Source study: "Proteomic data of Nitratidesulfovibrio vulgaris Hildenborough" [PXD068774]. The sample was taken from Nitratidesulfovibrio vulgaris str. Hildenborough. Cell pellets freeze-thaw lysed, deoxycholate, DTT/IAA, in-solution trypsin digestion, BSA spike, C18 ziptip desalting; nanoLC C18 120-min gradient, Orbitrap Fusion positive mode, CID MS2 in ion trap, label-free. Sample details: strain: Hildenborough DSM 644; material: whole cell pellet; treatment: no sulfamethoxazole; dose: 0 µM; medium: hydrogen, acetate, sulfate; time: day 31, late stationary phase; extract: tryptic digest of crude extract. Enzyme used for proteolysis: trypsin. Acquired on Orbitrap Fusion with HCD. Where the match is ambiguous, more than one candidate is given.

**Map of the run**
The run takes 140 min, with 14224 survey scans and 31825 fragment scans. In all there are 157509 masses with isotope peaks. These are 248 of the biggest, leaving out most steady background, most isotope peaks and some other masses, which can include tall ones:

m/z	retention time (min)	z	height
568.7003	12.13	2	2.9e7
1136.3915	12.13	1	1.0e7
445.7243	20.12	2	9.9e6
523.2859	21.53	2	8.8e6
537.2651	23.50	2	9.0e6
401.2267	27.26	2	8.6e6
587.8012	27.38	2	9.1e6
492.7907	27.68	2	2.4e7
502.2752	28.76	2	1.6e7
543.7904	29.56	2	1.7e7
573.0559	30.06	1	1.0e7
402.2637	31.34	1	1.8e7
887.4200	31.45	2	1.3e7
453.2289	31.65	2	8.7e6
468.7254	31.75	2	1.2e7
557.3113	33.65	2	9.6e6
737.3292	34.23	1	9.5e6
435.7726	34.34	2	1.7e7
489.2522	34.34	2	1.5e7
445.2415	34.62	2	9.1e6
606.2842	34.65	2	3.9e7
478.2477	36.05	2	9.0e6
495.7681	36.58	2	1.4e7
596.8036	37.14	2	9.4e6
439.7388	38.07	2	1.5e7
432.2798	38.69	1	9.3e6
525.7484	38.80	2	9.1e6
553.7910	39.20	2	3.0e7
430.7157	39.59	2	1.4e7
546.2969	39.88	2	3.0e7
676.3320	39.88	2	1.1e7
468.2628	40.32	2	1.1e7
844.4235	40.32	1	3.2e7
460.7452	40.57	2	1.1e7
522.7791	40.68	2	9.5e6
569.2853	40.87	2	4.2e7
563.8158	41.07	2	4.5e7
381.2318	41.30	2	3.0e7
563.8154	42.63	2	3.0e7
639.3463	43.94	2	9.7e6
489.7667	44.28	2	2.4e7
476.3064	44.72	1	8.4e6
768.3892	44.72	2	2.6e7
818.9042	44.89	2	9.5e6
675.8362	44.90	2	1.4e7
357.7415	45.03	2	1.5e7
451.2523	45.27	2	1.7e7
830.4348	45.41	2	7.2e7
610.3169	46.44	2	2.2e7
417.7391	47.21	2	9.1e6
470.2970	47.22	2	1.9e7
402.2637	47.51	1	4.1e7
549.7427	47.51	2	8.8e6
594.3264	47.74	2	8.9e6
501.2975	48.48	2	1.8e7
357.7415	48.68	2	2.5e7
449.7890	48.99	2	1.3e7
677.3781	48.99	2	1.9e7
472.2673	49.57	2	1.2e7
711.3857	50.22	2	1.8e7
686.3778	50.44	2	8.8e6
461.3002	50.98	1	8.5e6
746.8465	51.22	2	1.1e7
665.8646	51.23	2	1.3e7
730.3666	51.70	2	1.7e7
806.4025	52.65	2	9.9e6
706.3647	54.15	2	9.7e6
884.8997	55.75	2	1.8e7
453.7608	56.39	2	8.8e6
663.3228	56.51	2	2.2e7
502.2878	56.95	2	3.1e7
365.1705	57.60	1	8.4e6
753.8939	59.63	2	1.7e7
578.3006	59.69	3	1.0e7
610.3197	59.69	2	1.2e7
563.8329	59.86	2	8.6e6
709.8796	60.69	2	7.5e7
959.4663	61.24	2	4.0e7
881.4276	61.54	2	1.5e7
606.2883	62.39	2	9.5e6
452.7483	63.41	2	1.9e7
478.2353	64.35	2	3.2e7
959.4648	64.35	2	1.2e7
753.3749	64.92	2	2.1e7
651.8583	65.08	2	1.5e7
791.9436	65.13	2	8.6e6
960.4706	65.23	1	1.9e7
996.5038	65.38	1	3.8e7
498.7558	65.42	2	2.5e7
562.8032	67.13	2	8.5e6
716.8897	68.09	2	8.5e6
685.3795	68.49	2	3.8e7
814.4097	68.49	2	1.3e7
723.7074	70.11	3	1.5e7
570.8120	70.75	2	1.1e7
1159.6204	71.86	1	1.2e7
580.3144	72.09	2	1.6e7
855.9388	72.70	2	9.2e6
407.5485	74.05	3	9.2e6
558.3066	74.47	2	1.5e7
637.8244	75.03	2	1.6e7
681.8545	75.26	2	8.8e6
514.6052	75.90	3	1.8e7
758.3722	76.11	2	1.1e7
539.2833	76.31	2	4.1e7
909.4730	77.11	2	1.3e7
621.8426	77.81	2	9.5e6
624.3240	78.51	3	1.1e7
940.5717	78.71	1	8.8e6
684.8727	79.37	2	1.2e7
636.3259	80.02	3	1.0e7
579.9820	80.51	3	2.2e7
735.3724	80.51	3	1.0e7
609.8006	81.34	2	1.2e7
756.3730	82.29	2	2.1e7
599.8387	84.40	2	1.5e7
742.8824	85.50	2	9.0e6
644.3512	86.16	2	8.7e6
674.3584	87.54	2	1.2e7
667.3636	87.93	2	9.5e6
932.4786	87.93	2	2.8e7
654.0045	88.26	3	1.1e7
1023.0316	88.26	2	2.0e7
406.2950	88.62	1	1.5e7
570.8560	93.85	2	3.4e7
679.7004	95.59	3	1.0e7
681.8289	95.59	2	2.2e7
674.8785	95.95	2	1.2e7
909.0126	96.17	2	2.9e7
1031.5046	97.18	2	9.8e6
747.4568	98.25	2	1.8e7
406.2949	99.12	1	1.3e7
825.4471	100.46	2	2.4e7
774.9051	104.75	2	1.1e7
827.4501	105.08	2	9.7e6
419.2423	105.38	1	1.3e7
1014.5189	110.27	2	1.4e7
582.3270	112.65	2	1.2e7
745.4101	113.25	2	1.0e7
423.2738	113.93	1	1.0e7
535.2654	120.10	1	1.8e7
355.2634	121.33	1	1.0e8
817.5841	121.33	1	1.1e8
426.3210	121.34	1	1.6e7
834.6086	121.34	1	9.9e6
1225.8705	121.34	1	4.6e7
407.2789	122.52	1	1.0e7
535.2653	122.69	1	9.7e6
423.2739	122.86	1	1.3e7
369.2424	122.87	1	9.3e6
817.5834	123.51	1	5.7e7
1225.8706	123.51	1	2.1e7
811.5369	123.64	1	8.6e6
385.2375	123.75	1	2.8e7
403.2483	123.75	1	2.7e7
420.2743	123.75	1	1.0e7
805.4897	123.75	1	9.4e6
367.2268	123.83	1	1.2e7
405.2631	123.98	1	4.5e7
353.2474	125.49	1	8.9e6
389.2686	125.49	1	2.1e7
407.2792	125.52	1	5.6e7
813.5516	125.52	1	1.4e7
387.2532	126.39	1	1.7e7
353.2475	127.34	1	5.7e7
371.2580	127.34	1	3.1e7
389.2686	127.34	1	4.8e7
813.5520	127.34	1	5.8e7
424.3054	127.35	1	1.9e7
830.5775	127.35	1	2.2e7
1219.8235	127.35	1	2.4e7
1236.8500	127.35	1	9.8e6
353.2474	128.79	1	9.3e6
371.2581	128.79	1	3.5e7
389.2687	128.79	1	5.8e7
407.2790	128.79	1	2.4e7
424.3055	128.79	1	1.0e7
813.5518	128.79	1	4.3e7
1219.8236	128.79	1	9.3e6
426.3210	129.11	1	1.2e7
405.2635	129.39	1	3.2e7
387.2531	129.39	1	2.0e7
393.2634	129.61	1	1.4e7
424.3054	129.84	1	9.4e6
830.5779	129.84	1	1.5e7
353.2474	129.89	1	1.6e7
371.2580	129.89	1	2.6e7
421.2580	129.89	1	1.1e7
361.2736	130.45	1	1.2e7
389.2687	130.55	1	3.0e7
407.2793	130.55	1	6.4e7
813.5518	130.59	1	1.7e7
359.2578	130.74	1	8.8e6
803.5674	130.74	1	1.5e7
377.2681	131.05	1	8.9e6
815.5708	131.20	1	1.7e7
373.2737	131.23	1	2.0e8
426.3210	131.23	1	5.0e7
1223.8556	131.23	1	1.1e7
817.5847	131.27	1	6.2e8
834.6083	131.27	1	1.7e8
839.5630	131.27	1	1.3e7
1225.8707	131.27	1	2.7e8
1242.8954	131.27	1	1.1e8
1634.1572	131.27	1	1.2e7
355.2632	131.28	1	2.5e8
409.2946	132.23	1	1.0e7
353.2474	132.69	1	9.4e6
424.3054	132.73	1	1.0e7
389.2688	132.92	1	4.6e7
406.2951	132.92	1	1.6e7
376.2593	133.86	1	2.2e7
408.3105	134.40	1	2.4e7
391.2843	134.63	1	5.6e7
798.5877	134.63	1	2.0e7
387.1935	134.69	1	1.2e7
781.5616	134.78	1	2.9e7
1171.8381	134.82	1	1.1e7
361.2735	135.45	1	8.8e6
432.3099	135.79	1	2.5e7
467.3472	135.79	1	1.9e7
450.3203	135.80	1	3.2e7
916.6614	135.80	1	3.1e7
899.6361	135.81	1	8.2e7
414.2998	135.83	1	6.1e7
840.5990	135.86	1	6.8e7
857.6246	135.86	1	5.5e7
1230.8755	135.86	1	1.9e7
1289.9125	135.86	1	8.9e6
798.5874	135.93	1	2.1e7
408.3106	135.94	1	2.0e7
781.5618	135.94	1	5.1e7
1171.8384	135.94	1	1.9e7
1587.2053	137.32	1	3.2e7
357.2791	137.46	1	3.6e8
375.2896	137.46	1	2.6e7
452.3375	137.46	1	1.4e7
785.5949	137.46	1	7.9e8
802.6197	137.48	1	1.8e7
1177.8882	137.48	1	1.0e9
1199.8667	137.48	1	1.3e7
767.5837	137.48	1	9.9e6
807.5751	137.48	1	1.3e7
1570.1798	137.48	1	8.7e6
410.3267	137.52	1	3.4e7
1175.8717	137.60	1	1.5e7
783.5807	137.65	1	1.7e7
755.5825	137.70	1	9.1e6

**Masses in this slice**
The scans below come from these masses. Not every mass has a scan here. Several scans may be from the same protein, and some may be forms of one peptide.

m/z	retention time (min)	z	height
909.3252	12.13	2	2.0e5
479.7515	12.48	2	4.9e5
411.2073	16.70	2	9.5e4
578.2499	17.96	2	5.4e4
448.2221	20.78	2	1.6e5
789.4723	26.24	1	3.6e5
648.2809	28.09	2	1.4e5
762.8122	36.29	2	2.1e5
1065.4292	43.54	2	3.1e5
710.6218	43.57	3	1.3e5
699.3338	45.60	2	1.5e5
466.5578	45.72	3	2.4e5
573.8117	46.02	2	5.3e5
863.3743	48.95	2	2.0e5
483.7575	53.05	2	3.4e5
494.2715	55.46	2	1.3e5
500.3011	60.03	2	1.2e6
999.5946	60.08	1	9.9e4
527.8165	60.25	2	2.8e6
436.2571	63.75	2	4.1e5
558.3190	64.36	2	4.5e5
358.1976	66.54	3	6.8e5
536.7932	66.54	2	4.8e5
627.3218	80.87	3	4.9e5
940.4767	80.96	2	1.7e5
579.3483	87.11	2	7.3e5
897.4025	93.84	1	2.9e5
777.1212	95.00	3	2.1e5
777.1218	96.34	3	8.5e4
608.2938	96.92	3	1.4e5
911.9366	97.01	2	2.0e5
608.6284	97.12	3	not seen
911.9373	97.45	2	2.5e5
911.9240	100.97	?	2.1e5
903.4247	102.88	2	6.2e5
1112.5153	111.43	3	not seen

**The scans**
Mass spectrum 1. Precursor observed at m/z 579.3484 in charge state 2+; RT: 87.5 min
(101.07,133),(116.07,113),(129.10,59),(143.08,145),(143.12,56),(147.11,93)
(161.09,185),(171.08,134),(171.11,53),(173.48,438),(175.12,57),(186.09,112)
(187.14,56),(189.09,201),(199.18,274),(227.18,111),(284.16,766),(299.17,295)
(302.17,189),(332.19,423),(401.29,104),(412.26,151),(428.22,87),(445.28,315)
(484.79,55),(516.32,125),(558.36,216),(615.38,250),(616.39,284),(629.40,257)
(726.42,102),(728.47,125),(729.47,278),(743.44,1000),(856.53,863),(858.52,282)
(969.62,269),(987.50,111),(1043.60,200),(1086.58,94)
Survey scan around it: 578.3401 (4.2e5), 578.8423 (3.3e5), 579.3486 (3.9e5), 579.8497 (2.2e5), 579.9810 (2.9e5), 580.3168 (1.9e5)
Rank 1: STLLNALIGQK
Probability correct: 0.99
Source protein: GTPase Era (era, Q72G11)
Fragment annotation: 101.07 is immonium Q, 129.10 is y1-18, 147.11 is y1, 161.09 is a2, 171.08 is b2-18, 186.09 is int NA, 189.09 is b2, 199.18 is int LL-28, 227.18 is int LL, 284.16 is b3-18, 302.17 is b3, 332.19 is y3, 412.26 is int LLNA, 445.28 is y4, 558.36 is y5, 629.40 is y6, 726.42 is y7-17, 743.44 is y7, 856.53 is y8, 969.62 is y9
Further peaks fit a co-eluting peptide: LGQEIVDILR (2+, m/z 578.34): 171.11 is b2, 175.12 is y1, 299.17 is b3, 401.29 is y3, 428.22 is b4, 516.32 is y4, 615.38 is y5, 728.47 is y6

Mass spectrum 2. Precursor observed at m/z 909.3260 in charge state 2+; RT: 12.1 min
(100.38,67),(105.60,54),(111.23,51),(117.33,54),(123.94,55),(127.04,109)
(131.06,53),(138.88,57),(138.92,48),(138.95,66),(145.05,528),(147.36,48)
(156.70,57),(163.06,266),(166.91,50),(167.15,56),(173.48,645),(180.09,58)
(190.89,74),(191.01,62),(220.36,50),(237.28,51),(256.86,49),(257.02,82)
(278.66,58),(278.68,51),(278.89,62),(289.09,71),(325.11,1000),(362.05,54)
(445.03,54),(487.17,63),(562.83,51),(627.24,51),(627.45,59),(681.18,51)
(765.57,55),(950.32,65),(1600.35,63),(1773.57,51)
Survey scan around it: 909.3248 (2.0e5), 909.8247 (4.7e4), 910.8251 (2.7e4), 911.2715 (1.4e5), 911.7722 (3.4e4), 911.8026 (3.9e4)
Rank 1: unknown

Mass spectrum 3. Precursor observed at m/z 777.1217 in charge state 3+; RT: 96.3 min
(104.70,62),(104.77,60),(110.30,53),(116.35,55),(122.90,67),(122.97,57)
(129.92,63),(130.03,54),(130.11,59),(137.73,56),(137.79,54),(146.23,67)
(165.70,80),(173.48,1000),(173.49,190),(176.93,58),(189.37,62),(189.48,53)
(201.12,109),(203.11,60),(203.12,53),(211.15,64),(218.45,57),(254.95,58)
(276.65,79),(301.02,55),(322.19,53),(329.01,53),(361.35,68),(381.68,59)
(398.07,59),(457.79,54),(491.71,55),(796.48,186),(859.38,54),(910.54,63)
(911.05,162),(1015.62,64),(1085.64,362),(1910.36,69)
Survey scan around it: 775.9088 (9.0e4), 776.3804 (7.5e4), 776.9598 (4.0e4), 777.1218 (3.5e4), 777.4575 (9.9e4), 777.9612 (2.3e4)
Rank 1: DIAPLVEPIAAETRPVVVVVNK
Probability correct: 0.60
Source protein: GTPase Era (era, Q72G11), if the peptide is right
Fragment annotation: 201.12 is a2, 796.48 is y15^2, 910.54 is y17^2, 1015.62 is y19^2

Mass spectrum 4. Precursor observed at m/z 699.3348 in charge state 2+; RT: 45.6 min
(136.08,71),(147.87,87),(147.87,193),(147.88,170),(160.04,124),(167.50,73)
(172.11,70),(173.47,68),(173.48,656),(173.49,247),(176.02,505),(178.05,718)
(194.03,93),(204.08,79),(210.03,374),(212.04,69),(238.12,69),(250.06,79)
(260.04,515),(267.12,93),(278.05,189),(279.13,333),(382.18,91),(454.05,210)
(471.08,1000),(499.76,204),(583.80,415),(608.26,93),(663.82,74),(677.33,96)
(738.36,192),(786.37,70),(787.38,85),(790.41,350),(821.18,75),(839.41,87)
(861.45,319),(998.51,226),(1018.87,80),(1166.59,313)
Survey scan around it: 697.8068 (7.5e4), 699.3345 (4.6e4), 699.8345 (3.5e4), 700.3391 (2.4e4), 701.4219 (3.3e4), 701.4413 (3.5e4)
Rank 1: AC(cam)PAHAISQETGR
Probability correct: 0.99
Source protein: Ion-translocating oxidoreductase complex subunit B (rnfB, Q727Q8)
Fragment annotation: 204.08 is a2, 499.76 is y9^2, 583.80 is y11^2, 608.26 is b6, 663.82 is y12^2, 677.33 is y6, 790.41 is y7, 861.45 is y8, 998.51 is y9, 1166.59 is y11

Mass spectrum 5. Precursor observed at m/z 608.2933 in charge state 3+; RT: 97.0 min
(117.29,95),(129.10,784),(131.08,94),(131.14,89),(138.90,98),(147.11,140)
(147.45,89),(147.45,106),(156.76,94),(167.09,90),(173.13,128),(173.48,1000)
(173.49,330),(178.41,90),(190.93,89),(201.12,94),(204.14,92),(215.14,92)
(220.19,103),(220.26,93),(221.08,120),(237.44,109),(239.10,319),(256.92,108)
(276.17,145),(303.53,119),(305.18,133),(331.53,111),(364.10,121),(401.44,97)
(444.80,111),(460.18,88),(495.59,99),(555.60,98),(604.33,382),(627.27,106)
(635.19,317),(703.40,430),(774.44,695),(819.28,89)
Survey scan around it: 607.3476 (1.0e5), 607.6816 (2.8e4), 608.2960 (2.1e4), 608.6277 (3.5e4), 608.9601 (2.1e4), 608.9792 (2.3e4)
Rank 1: C(cam)C(cam)AGGELTSIAVGELTGK
Probability correct: 0.90
Source protein: Ion-translocating oxidoreductase complex subunit B (rnfB, Q727Q8)
Fragment annotation: 129.10 is y1-18, 147.11 is y1, 201.12 is y4-17^2, 204.14 is y2, 305.18 is y3, 604.33 is y6, 635.19 is b6, 703.40 is y7, 774.44 is y8

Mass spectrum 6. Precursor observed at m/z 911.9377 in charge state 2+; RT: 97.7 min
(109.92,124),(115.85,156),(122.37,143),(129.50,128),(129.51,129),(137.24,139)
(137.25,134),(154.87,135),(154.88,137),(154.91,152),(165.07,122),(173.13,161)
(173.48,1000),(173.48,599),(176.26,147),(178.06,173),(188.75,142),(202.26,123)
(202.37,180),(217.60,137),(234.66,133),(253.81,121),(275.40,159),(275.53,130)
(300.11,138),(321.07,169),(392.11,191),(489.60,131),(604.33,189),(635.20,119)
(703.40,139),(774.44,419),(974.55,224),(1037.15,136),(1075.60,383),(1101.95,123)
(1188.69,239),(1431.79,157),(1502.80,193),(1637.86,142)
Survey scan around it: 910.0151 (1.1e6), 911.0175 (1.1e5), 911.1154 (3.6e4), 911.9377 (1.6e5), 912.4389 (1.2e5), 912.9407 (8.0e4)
Same neutral mass as scan 5, at another charge. The peaks in common include scan 5's b6, y6, y7 and y8.
Rank 1: C(cam)C(cam)AGGELTSIAVGELTGK
Probability correct: 0.90
Source protein: Ion-translocating oxidoreductase complex subunit B (rnfB, Q727Q8)
Fragment annotation: 321.07 is b2, 392.11 is b3, 604.33 is y6, 635.20 is b6, 703.40 is y7, 774.44 is y8, 974.55 is y10, 1075.60 is y11, 1188.69 is y12, 1502.80 is y16

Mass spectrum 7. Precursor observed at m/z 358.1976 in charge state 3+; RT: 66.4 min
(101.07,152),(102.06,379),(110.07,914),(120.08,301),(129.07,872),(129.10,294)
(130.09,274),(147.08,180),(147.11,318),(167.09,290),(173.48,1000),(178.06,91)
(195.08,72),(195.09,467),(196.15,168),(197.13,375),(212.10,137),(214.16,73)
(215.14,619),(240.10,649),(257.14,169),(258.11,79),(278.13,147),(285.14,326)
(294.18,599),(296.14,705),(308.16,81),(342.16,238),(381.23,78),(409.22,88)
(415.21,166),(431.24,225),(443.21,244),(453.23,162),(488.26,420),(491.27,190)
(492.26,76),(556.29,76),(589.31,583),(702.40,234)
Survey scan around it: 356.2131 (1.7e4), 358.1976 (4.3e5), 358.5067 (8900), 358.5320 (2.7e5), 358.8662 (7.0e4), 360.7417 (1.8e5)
Rank 1: IEQLTGHFK
Probability correct: 0.99
Source protein: Small ribosomal subunit protein uS15 (rpsO, Q72ER5)
Fragment annotation: 101.07 is immonium Q, 102.06 is immonium E, 110.07 is immonium H, 120.08 is immonium F, 129.10 is y1-18, 130.09 is y1-17, 147.11 is y1, 215.14 is a2, 278.13 is int TGH-18, 294.18 is y2, 296.14 is int TGH, 342.16 is int GHF, 409.22 is int LTGH, 431.24 is y3, 443.21 is int TGHF, 488.26 is y4, 589.31 is y5, 702.40 is y6

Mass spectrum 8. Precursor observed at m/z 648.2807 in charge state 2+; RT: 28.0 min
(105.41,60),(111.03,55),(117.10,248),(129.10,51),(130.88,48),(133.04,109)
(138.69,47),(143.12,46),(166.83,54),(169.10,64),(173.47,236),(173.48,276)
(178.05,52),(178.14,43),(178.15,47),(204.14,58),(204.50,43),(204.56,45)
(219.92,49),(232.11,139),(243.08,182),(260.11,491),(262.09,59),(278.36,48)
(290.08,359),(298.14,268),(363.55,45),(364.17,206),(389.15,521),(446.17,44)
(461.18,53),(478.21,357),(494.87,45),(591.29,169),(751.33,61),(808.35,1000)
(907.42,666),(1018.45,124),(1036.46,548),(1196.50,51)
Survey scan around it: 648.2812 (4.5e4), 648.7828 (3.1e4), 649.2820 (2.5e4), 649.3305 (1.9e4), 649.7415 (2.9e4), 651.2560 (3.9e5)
Rank 1: VC(cam)EVGC(cam)INC(cam)GK
Probability correct: 0.99
Source protein: Ion-translocating oxidoreductase complex subunit B (rnfB, Q727Q8)
Fragment annotation: 129.10 is y1-18, 133.04 is immonium C(cam), 204.14 is y2, 232.11 is a2, 260.11 is b2, 262.09 is int C(cam)E-28, 290.08 is int C(cam)E, 364.17 is y3, 389.15 is b3, 446.17 is int C(cam)EVG, 461.18 is y4-17, 478.21 is y4, 591.29 is y5, 751.33 is y6, 808.35 is y7, 907.42 is y8, 1018.45 is y9-18, 1036.46 is y9, 1196.50 is y10

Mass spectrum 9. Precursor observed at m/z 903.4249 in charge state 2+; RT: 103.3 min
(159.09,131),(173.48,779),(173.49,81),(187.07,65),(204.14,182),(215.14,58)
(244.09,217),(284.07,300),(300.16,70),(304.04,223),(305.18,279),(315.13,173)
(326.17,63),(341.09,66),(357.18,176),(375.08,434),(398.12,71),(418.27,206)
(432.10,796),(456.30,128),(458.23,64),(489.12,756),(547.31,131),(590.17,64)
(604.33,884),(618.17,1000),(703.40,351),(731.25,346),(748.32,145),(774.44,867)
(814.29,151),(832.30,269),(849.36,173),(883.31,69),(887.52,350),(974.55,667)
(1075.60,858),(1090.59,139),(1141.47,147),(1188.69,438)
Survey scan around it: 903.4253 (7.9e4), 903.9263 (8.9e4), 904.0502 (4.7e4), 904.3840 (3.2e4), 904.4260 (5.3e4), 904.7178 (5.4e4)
Compared with scan 5, the neutral mass is about 17.02 Da lighter. Shared peaks include that scan's y2, y3, y6, y7 and y8. Shifted by that mass: that scan's b6 to 618.17.
Rank 1: C(pyrocam)C(cam)AGGELTSIAVGELTGK
Probability correct: 0.90
Source protein: Ion-translocating oxidoreductase complex subunit B (rnfB, Q727Q8)
Fragment annotation: 187.07 is int GE, 204.14 is y2, 215.14 is int LT, 244.09 is int GGE, 300.16 is int GEL, 304.04 is b2, 305.18 is y3, 315.13 is int AGGE, 357.18 is int GGEL, 375.08 is b3, 418.27 is y4, 432.10 is b4, 489.12 is b5, 547.31 is y5, 590.17 is a6, 604.33 is y6, 618.17 is b6, 703.40 is y7, 731.25 is b7, 774.44 is y8, 814.29 is b8-18, 832.30 is b8, 887.52 is y9, 974.55 is y10, 1075.60 is y11, 1188.69 is y12

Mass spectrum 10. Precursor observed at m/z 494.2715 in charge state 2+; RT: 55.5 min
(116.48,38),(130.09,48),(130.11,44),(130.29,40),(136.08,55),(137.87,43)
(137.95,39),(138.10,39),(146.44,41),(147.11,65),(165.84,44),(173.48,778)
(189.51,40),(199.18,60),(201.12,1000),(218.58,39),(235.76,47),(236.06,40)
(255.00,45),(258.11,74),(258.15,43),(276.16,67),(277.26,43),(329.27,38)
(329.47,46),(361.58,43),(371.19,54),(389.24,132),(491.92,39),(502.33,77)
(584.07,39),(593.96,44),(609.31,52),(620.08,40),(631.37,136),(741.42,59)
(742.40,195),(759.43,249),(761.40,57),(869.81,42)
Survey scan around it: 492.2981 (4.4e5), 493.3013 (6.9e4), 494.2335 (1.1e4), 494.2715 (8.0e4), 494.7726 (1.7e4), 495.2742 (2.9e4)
Rank 1: DIQELLEK
Probability correct: 0.99
Source protein: GTPase Era (era, Q72G11)
Fragment annotation: 130.09 is y1-17, 147.11 is y1, 201.12 is a2, 258.11 is int QE, 258.15 is y2-18, 276.16 is y2, 371.19 is int IQE, 389.24 is y3, 502.33 is y4, 631.37 is y5, 741.42 is y6-18, 742.40 is y6-17, 759.43 is y6

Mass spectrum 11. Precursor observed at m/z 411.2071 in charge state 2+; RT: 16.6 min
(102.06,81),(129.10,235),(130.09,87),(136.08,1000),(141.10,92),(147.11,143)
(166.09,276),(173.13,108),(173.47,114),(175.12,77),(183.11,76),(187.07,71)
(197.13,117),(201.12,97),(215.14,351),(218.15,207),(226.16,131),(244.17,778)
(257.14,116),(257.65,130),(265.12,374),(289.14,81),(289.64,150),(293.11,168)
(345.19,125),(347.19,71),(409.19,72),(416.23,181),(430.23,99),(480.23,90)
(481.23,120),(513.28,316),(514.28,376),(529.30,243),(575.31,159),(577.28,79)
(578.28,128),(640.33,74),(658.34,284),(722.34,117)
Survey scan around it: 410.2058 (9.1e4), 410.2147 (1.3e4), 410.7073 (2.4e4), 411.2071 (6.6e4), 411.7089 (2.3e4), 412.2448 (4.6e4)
Rank 1: VM(ox)DIEAK
Probability correct: 0.90
Source protein: Small ribosomal subunit protein uS15 (rpsO, Q72ER5)
Fragment annotation: 102.06 is immonium E, 129.10 is y1-18, 130.09 is y1-17, 147.11 is y1, 183.11 is b2-64, 201.12 is y2-17, 218.15 is y2, 347.19 is y3, 575.31 is y5, 658.34 is y6-64, 722.34 is y6

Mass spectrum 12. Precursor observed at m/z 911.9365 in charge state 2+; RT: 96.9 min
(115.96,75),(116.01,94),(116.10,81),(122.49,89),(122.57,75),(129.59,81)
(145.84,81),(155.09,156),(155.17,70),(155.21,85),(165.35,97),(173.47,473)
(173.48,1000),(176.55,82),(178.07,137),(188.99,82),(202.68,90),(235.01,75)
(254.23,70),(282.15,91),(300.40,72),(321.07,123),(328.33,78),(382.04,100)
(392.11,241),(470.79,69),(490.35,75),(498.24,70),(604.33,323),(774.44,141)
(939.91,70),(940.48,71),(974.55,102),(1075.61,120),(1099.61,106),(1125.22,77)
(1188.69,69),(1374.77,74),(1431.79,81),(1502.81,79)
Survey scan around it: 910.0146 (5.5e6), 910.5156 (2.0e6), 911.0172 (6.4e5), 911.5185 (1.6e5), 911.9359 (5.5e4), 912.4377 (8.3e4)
The same precursor as scan 6. Shared peaks include scan 6's b2, b3, y6, y8, y10, y11, y12 and y16.
Rank 1: C(cam)C(cam)AGGELTSIAVGELTGK
Probability correct: 0.90
Source protein: Ion-translocating oxidoreductase complex subunit B (rnfB, Q727Q8)
Fragment annotation: 321.07 is b2, 392.11 is b3, 604.33 is y6, 774.44 is y8, 974.55 is y10, 1075.61 is y11, 1188.69 is y12, 1374.77 is y14, 1431.79 is y15, 1502.81 is y16

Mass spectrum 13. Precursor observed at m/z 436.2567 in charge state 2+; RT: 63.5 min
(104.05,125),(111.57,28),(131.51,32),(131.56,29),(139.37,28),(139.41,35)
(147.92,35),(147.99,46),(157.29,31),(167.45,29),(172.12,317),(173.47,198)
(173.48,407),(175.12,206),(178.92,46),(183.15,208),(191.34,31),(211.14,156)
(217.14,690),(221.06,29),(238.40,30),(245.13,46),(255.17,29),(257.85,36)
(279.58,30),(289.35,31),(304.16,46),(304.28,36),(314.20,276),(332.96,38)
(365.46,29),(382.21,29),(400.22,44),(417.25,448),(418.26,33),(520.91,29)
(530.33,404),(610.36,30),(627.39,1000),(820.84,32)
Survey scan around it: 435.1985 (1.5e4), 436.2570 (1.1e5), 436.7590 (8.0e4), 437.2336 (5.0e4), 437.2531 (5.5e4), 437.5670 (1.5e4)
Rank 1: MLPLLER
Probability correct: 0.99
Source protein: GTPase Era (era, Q72G11)
Fragment annotation: 104.05 is immonium M, 175.12 is y1, 183.15 is int LP-28, 211.14 is int LP, 217.14 is a2, 245.13 is b2, 304.16 is y2, 314.20 is y5^2, 400.22 is y3-17, 417.25 is y3, 530.33 is y4, 610.36 is y5-17, 627.39 is y5

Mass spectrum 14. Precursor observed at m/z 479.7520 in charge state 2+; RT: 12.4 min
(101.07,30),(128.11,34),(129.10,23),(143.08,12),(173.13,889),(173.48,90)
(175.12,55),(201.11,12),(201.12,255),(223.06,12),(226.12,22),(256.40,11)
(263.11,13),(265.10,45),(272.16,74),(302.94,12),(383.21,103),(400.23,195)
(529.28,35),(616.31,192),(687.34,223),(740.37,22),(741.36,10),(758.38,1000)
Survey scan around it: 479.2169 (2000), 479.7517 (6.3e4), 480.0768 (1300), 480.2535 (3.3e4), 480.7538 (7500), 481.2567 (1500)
Rank 1: TVAASEPQR
Probability correct: 0.99
Source protein: Ion-translocating oxidoreductase complex subunit B (rnfB, Q727Q8)
Fragment annotation: 101.07 is immonium Q, 143.08 is int AA, 173.13 is a2, 175.12 is y1, 201.12 is b2, 226.12 is int PQ, 272.16 is b3, 383.21 is y3-17, 400.23 is y3, 529.28 is y4, 616.31 is y5, 687.34 is y6, 740.37 is y7-18, 741.36 is y7-17, 758.38 is y7

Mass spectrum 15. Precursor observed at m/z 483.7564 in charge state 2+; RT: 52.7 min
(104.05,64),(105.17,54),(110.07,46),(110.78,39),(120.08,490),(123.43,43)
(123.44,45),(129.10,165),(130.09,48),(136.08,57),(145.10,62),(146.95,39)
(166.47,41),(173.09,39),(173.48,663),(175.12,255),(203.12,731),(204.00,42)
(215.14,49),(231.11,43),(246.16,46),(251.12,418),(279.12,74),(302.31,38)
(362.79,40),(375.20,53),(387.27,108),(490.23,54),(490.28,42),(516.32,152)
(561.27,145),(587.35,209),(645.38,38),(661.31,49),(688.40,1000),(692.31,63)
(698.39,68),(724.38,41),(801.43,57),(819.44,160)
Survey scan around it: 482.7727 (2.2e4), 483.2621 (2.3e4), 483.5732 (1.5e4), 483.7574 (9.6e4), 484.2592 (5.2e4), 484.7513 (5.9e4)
Rank 1: FMTAEIVR
Probability correct: 0.99
Source protein: GTPase Era (era, Q72G11)
Fragment annotation: 104.05 is immonium M, 120.08 is immonium F, 145.10 is int TA-28, 173.09 is int TA, 175.12 is y1, 251.12 is a2, 279.12 is b2, 387.27 is y3, 516.32 is y4, 587.35 is y5, 688.40 is y6, 801.43 is y7-18, 819.44 is y7

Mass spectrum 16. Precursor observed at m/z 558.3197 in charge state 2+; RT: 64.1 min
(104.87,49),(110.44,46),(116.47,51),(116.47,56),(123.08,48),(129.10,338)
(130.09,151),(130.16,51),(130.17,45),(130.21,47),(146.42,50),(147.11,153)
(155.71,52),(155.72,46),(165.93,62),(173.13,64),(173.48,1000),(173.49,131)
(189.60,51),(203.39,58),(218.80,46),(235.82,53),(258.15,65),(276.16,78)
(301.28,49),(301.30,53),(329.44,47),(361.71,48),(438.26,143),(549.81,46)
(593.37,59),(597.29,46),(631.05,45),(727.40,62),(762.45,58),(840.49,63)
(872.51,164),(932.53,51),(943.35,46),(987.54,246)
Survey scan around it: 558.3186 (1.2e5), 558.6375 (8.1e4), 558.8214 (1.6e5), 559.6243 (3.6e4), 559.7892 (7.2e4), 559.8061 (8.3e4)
Rank 1: KDIQELLEK
Probability correct: 0.99
Source protein: GTPase Era (era, Q72G11)
Fragment annotation: 129.10 is y1-18, 130.09 is y1-17, 147.11 is y1, 258.15 is y2-18, 276.16 is y2, 549.81 is parent-17^2, 597.29 is b5-17, 727.40 is b6, 840.49 is b7, 872.51 is y7, 987.54 is y8

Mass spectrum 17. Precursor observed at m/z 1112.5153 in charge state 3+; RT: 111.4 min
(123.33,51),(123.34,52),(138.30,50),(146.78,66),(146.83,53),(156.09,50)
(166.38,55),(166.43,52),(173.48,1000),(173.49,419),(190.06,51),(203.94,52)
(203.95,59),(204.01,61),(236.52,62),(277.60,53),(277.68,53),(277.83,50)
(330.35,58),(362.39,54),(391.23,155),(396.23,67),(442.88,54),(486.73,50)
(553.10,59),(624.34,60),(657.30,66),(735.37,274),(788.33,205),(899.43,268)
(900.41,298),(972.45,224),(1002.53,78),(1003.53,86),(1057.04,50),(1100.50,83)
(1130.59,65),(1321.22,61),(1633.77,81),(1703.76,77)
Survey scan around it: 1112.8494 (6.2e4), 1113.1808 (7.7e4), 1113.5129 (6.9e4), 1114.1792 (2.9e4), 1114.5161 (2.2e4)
Rank 1: HMC(cam)PVYLAQETVDSAPPPVSEQPGIQQGDNA
Probability correct: 0.60
Source protein: Ion-translocating oxidoreductase complex subunit B (rnfB, Q727Q8), if the peptide is right
Fragment annotation: 391.23 is int PPPV, 396.23 is int QPGI, 486.73 is b8^2, 788.33 is b6, 899.43 is y9, 900.41 is b16^2, 972.45 is b8, 1100.50 is b9, 1633.77 is y16

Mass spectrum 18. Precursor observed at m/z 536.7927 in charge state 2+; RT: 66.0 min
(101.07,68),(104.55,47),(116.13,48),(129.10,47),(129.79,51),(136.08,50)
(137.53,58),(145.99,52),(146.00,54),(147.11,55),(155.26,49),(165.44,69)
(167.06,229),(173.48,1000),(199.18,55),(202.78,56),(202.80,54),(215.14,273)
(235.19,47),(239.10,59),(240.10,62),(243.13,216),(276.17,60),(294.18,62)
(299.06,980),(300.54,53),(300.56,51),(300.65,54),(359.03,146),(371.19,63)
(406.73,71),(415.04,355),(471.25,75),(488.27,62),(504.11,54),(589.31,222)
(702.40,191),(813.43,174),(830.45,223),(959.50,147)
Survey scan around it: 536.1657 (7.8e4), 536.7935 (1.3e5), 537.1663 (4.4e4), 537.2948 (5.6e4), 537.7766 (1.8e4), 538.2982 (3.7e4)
The same neutral mass as scan 7, at another charge and at about the same time. The peaks in common include that scan's y1, y2, y4, y5 and y6.
Rank 1: IEQLTGHFK
Probability correct: 0.99
Source protein: Small ribosomal subunit protein uS15 (rpsO, Q72ER5)
Fragment annotation: 101.07 is immonium Q, 129.10 is y1-18, 147.11 is y1, 215.14 is a2, 243.13 is b2, 276.17 is y2-18, 294.18 is y2, 371.19 is b3, 406.73 is y7-18^2, 471.25 is y8-18^2, 488.27 is y4, 589.31 is y5, 702.40 is y6, 813.43 is y7-17, 830.45 is y7, 959.50 is y8

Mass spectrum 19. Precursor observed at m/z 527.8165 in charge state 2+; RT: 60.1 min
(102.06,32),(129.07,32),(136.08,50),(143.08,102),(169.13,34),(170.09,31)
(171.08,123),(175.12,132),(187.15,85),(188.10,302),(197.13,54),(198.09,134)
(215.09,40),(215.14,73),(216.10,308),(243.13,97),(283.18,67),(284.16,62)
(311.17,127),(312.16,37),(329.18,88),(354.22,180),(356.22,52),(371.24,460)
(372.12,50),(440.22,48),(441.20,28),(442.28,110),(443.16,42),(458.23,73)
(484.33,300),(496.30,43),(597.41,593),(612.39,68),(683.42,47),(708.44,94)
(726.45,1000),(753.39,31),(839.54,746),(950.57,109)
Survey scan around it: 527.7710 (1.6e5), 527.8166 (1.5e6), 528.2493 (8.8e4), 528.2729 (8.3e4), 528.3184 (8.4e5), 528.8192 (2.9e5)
Rank 1: NTLELIPVR
Probability correct: 0.99
Source protein: Ion-translocating oxidoreductase complex subunit B (rnfB, Q727Q8)
Fragment annotation: 102.06 is immonium E, 169.13 is int PV-28, 175.12 is y1, 187.15 is int TL-28, 188.10 is a2, 197.13 is int PV, 198.09 is b2-18, 215.14 is int TL, 216.10 is b2, 243.13 is int LE, 311.17 is b3-18, 312.16 is b3-17, 329.18 is b3, 354.22 is y3-17, 356.22 is int LEL, 371.24 is y3, 440.22 is b4-18, 441.20 is b4-17, 458.23 is b4, 484.33 is y4, 597.41 is y5, 708.44 is y6-18, 726.45 is y6, 839.54 is y7

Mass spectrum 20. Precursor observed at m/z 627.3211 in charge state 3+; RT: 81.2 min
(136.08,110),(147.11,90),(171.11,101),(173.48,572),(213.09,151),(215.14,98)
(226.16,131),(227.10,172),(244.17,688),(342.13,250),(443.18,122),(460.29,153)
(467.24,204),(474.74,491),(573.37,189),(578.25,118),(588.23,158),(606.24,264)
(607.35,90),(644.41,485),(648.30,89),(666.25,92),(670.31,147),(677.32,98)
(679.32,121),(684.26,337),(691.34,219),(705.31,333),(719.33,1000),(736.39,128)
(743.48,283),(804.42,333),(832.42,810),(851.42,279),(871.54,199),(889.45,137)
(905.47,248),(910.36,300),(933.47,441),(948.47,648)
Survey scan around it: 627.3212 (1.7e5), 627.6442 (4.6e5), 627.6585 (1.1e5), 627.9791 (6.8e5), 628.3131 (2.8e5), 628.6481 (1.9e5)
Rank 1: HEGDTGSPEVQVALLTAR
Probability correct: 0.90
Source protein: Small ribosomal subunit protein uS15 (rpsO, Q72ER5)
Fragment annotation: 460.29 is y4, 573.37 is y5, 644.41 is y6, 666.25 is b7-18, 684.26 is b7, 743.48 is y7, 871.54 is y8, 910.36 is b9

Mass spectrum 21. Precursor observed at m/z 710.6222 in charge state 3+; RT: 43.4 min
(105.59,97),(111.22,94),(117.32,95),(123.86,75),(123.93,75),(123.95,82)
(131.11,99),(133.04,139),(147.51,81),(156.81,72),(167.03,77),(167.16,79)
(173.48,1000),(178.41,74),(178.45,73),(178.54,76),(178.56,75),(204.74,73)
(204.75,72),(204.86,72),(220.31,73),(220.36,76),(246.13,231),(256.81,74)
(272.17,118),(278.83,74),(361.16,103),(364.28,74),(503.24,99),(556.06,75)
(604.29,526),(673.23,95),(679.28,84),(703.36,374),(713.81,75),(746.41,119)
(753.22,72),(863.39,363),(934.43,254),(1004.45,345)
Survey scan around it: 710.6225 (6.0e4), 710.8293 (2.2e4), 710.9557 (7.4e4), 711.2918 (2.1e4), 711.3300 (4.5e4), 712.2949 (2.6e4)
Rank 1: C(cam)LSYGPDC(cam)NEAC(cam)VTAC(cam)PR
Probability correct: 0.90
Source protein: Ion-translocating oxidoreductase complex subunit B (rnfB, Q727Q8)
Fragment annotation: 133.04 is a1, 246.13 is a2, 272.17 is y2, 361.16 is b3, 503.24 is y4, 604.29 is y5, 703.36 is y6, 863.39 is y7, 934.43 is y8

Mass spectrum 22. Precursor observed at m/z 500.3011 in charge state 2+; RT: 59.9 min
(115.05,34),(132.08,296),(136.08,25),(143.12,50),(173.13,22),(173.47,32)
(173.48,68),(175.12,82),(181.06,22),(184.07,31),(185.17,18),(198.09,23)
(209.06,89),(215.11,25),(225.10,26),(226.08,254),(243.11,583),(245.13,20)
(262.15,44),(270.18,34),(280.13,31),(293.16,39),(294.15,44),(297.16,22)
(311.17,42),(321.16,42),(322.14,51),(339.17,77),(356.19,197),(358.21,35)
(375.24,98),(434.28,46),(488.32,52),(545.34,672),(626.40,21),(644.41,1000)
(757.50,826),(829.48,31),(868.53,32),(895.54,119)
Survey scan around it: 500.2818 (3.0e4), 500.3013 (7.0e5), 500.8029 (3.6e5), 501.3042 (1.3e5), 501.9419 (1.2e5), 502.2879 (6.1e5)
Rank 1: NQIVGILSR
Probability correct: 0.99
Source protein: GTPase Era (era, Q72G11)
Fragment annotation: 175.12 is y1, 215.11 is a2, 225.10 is b2-18, 226.08 is b2-17, 243.11 is b2, 245.13 is y2-17, 262.15 is y2, 270.18 is int IVG, 339.17 is b3-17, 356.19 is b3, 358.21 is y3-17, 375.24 is y3, 434.28 is y8-18^2, 488.32 is y4, 545.34 is y5, 626.40 is y6-18, 644.41 is y6, 757.50 is y7, 868.53 is y8-17

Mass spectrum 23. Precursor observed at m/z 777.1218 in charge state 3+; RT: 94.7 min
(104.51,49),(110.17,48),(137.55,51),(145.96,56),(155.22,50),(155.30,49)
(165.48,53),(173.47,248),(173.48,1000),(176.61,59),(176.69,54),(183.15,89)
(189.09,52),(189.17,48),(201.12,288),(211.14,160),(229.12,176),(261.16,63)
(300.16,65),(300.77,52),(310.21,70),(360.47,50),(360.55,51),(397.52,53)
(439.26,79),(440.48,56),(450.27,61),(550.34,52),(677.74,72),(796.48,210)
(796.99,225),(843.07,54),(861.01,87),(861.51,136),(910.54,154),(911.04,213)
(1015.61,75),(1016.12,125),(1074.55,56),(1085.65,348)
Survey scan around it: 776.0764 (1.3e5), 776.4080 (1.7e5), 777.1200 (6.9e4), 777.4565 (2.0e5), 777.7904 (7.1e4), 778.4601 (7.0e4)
Rank 1: DIAPLVEPIAAETRPVVVVVNK
Probability correct: 0.90
Source protein: GTPase Era (era, Q72G11)
Fragment annotation: 201.12 is a2, 229.12 is b2, 261.16 is y2, 300.16 is b3, 310.21 is int PLV, 439.26 is int PLVE, 796.48 is y15^2, 796.99 is y15^2 13C, 861.01 is y16^2, 861.51 is y16^2 13C, 910.54 is y17^2, 911.04 is y17^2 13C, 1015.61 is y19^2, 1016.12 is y19^2 13C

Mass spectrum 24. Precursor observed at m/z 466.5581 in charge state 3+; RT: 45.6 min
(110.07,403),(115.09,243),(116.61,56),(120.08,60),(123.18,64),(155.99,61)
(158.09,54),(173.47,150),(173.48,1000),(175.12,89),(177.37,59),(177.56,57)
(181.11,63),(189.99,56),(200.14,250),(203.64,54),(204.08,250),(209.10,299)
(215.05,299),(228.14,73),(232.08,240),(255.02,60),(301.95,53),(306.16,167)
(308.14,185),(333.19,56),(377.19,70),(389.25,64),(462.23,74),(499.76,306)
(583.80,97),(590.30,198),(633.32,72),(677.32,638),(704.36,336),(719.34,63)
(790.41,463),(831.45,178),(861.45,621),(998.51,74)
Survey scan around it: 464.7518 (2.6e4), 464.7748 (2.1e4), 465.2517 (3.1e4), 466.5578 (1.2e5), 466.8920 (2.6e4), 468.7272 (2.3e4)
Same neutral mass as scan 4, at another charge and at about the same time. Shared peaks include scan 4's y6, y7, y8, y9, y9^2 and y11^2.
Rank 1: AC(cam)PAHAISQETGR
Probability correct: 0.99
Source protein: Ion-translocating oxidoreductase complex subunit B (rnfB, Q727Q8)
Fragment annotation: 110.07 is immonium H, 158.09 is y1-17, 175.12 is y1, 181.11 is int AH-28, 204.08 is a2, 209.10 is int AH, 232.08 is b2, 306.16 is int PAH, 333.19 is y3, 377.19 is int PAHA, 462.23 is y4, 499.76 is y9^2, 583.80 is y11^2, 677.32 is y6, 790.41 is y7, 861.45 is y8, 998.51 is y9

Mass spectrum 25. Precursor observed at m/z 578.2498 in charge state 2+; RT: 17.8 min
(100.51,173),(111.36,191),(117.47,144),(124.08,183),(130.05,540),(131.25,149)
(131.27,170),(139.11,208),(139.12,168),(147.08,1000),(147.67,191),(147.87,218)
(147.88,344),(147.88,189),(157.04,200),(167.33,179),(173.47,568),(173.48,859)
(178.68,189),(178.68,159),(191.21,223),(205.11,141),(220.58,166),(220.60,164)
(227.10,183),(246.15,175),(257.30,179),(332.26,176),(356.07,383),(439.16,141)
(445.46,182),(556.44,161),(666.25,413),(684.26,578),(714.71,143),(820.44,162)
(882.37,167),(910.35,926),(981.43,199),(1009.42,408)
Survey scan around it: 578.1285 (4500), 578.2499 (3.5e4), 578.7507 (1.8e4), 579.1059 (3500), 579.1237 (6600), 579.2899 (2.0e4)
Compared with scan 20, the neutral mass is about 724.46 Da lighter. Recurring here: scan 20's b7 and b9. Moved by the same mass: that scan's y8 to 147.08 (y1 here).
Rank 1: HEGDTGSPEVQ
Probability correct: 0.80
Source protein: Small ribosomal subunit protein uS15 (rpsO, Q72ER5), if the peptide is right
Fragment annotation: 130.05 is y1-17, 147.08 is y1, 246.15 is y2, 439.16 is b4, 666.25 is b7-18, 684.26 is b7, 882.37 is a9, 910.35 is b9, 981.43 is a10, 1009.42 is b10

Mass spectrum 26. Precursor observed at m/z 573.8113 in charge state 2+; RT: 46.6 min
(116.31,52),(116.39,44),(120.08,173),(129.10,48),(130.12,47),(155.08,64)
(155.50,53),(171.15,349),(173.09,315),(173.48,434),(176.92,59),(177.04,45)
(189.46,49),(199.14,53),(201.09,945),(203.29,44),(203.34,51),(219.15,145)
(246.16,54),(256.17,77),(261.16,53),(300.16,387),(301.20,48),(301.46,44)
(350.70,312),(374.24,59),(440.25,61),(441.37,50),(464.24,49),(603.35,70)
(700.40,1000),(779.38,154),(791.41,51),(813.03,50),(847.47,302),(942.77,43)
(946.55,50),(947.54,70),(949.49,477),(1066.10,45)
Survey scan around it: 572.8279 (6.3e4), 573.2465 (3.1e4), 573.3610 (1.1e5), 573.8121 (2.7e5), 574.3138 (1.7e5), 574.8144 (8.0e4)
Rank 1: AEVFPASALNK
Probability correct: 0.99
Source protein: GTPase Era (era, Q72G11)
Fragment annotation: 120.08 is immonium F, 129.10 is y1-18, 173.09 is a2, 201.09 is b2, 261.16 is y2, 300.16 is b3, 350.70 is y7^2, 374.24 is y3, 440.25 is int PASAL, 603.35 is y6, 700.40 is y7, 847.47 is y8, 946.55 is y9

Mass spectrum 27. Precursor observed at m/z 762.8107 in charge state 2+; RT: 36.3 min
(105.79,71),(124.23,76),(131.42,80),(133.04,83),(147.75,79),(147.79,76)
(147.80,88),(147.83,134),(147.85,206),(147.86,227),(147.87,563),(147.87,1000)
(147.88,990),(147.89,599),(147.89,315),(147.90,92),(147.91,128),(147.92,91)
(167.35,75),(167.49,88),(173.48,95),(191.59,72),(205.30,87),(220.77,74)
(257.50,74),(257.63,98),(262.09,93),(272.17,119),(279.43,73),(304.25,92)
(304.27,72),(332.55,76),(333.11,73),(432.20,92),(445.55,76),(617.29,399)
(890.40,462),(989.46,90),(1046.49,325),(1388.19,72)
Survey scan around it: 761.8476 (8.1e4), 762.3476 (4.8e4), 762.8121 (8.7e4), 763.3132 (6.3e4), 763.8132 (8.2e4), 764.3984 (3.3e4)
Rank 1: C(cam)TGC(cam)GVC(cam)INAC(cam)PR
Probability correct: 0.99
Source protein: Ion-translocating oxidoreductase complex subunit B (rnfB, Q727Q8)
Fragment annotation: 133.04 is a1, 262.09 is b2, 272.17 is y2, 432.20 is y3, 617.29 is y5, 890.40 is y7, 989.46 is y8, 1046.49 is y9

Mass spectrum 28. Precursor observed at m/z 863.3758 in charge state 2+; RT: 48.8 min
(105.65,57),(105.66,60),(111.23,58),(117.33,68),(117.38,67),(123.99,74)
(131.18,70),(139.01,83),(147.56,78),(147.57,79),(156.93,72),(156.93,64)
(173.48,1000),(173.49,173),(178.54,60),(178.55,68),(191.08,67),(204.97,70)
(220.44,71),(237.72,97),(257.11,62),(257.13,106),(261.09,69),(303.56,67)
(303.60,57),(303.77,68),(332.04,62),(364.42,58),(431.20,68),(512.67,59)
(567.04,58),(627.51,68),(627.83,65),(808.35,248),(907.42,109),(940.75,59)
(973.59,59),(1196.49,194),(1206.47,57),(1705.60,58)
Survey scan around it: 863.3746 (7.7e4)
Against scan 8, the neutral mass is about 430.19 Da heavier. Recurring here: scan 8's y7, y8 and y10.
Rank 1: AVMEVC(cam)EVGC(cam)INC(cam)GK
Probability correct: 0.90
Source protein: Ion-translocating oxidoreductase complex subunit B (rnfB, Q727Q8)
Fragment annotation: 431.20 is b4, 808.35 is y7, 907.42 is y8, 1196.49 is y10

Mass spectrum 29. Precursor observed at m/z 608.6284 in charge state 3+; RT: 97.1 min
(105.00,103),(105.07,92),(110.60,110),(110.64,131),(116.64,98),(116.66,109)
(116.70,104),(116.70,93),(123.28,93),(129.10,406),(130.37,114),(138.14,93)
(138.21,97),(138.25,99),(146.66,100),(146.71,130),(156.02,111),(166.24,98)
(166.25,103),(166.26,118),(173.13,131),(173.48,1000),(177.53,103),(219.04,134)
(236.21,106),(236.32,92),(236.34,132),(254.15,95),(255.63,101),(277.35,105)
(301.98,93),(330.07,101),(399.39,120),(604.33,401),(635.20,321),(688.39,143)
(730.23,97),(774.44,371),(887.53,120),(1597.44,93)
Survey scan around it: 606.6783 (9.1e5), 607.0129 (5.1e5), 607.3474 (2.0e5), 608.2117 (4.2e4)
Rank 1: C(cam)C(cam)AGGELTSIAVGELTGK via the M+1 peak
Probability correct: 0.60
Source protein: Ion-translocating oxidoreductase complex subunit B (rnfB, Q727Q8), if the peptide is right
Fragment annotation: 129.10 is y1-18, 604.33 is y6, 635.20 is b6, 774.44 is y8, 887.53 is y9

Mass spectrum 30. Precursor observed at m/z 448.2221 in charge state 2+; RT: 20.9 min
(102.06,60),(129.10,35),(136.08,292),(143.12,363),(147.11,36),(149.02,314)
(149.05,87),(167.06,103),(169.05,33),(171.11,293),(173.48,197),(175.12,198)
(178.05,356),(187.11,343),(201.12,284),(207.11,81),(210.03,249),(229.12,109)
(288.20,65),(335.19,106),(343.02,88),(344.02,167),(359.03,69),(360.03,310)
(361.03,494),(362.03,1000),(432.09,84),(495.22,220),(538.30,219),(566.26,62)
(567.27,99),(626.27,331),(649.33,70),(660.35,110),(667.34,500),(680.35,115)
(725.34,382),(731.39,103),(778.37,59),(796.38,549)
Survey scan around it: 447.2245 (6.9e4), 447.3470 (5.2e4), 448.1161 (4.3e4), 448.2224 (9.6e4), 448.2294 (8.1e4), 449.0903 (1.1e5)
Rank 1: VAVMC(cam)STK
Probability correct: 0.99
Source protein: Ion-translocating oxidoreductase complex subunit B (rnfB, Q727Q8)
Fragment annotation: 129.10 is y1-18, 143.12 is a2, 147.11 is y1, 171.11 is b2, 335.19 is y3, 495.22 is y4, 626.27 is y5, 725.34 is y6

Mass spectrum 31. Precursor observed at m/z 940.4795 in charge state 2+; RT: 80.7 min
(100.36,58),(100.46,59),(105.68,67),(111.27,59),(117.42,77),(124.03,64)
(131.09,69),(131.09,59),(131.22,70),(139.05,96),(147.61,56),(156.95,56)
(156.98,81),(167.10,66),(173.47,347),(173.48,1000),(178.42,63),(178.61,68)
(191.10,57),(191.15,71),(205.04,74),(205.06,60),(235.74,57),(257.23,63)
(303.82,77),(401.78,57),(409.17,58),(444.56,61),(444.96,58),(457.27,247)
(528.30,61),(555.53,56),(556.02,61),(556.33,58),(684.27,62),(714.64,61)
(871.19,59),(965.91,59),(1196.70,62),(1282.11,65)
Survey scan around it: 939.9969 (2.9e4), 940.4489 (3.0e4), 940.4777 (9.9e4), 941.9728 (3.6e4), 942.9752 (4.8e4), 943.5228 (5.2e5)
Rank 1: HEGDTGSPEVQVALLTAR
Probability correct: 0.60
Source protein: Small ribosomal subunit protein uS15 (rpsO, Q72ER5), if the peptide is right
Fragment annotation: 684.27 is b7, 1196.70 is y11

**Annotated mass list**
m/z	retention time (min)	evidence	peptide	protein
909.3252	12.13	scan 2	unassigned	-
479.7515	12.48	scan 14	TVAASEPQR	rnfB
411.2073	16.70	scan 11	VM(ox)DIEAK	rpsO
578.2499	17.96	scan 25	HEGDTGSPEVQ (uncertain)	rpsO, if the peptide is right
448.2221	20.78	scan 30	VAVMC(cam)STK	rnfB
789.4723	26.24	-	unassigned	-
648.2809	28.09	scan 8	VC(cam)EVGC(cam)INC(cam)GK	rnfB
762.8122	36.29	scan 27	C(cam)TGC(cam)GVC(cam)INAC(cam)PR	rnfB
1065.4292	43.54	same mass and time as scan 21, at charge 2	C(cam)LSYGPDC(cam)NEAC(cam)VTAC(cam)PR	rnfB
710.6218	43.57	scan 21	C(cam)LSYGPDC(cam)NEAC(cam)VTAC(cam)PR	rnfB
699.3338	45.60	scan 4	AC(cam)PAHAISQETGR	rnfB
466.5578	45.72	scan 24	AC(cam)PAHAISQETGR	rnfB
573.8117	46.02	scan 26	AEVFPASALNK	era
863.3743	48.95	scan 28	AVMEVC(cam)EVGC(cam)INC(cam)GK	rnfB
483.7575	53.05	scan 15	FMTAEIVR	era
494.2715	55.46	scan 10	DIQELLEK	era
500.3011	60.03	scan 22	NQIVGILSR	era
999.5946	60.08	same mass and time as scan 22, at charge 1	NQIVGILSR	era
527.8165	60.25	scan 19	NTLELIPVR	rnfB
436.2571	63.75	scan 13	MLPLLER	era
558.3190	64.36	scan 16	KDIQELLEK	era
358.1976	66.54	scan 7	IEQLTGHFK	rpsO
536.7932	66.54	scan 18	IEQLTGHFK	rpsO
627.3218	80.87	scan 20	HEGDTGSPEVQVALLTAR	rpsO
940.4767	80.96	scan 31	HEGDTGSPEVQVALLTAR (uncertain)	rpsO, if the peptide is right
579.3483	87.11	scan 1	STLLNALIGQK	era
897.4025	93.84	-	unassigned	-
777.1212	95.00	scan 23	DIAPLVEPIAAETRPVVVVVNK	era
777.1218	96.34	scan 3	DIAPLVEPIAAETRPVVVVVNK (uncertain)	era, if the peptide is right
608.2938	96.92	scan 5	C(cam)C(cam)AGGELTSIAVGELTGK	rnfB
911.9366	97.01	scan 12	C(cam)C(cam)AGGELTSIAVGELTGK	rnfB
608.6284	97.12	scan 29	C(cam)C(cam)AGGELTSIAVGELTGK via the M+1 peak (uncertain)	rnfB, if the peptide is right
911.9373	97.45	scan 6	C(cam)C(cam)AGGELTSIAVGELTGK	rnfB
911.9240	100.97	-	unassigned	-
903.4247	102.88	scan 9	C(pyrocam)C(cam)AGGELTSIAVGELTGK	rnfB
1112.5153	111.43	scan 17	HMC(cam)PVYLAQETVDSAPPPVSEQPGIQQGDNA (uncertain)	rnfB, if the peptide is right

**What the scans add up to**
- Scans 1, 10, 13, 15, 16, 22, 23 and 26: 8 peptides of GTPase Era (era, Q72G11). These scans cover residues 22-32, 45-53, 110-131, 141-147, 155-165, 198-205 and 270-278 of its 308 residues. Scan 3 may belong here too.
- Scans 4, 5, 6, 8, 9, 12, 14, 19, 21, 24, 27, 28 and 30: 9 peptides of Ion-translocating oxidoreductase complex subunit B (rnfB, Q727Q8). These scans cover residues 73-99, 169-190, 193-200, 205-219, 223-235 and 243-260 of its 295 residues. Scans 17 and 29 may belong here too.
- Scans 7, 11, 18 and 20: 3 peptides of Small ribosomal subunit protein uS15 (rpsO, Q72ER5). These scans cover residues 2-8 and 18-44 of its 89 residues. Scans 25 and 31 may belong here too.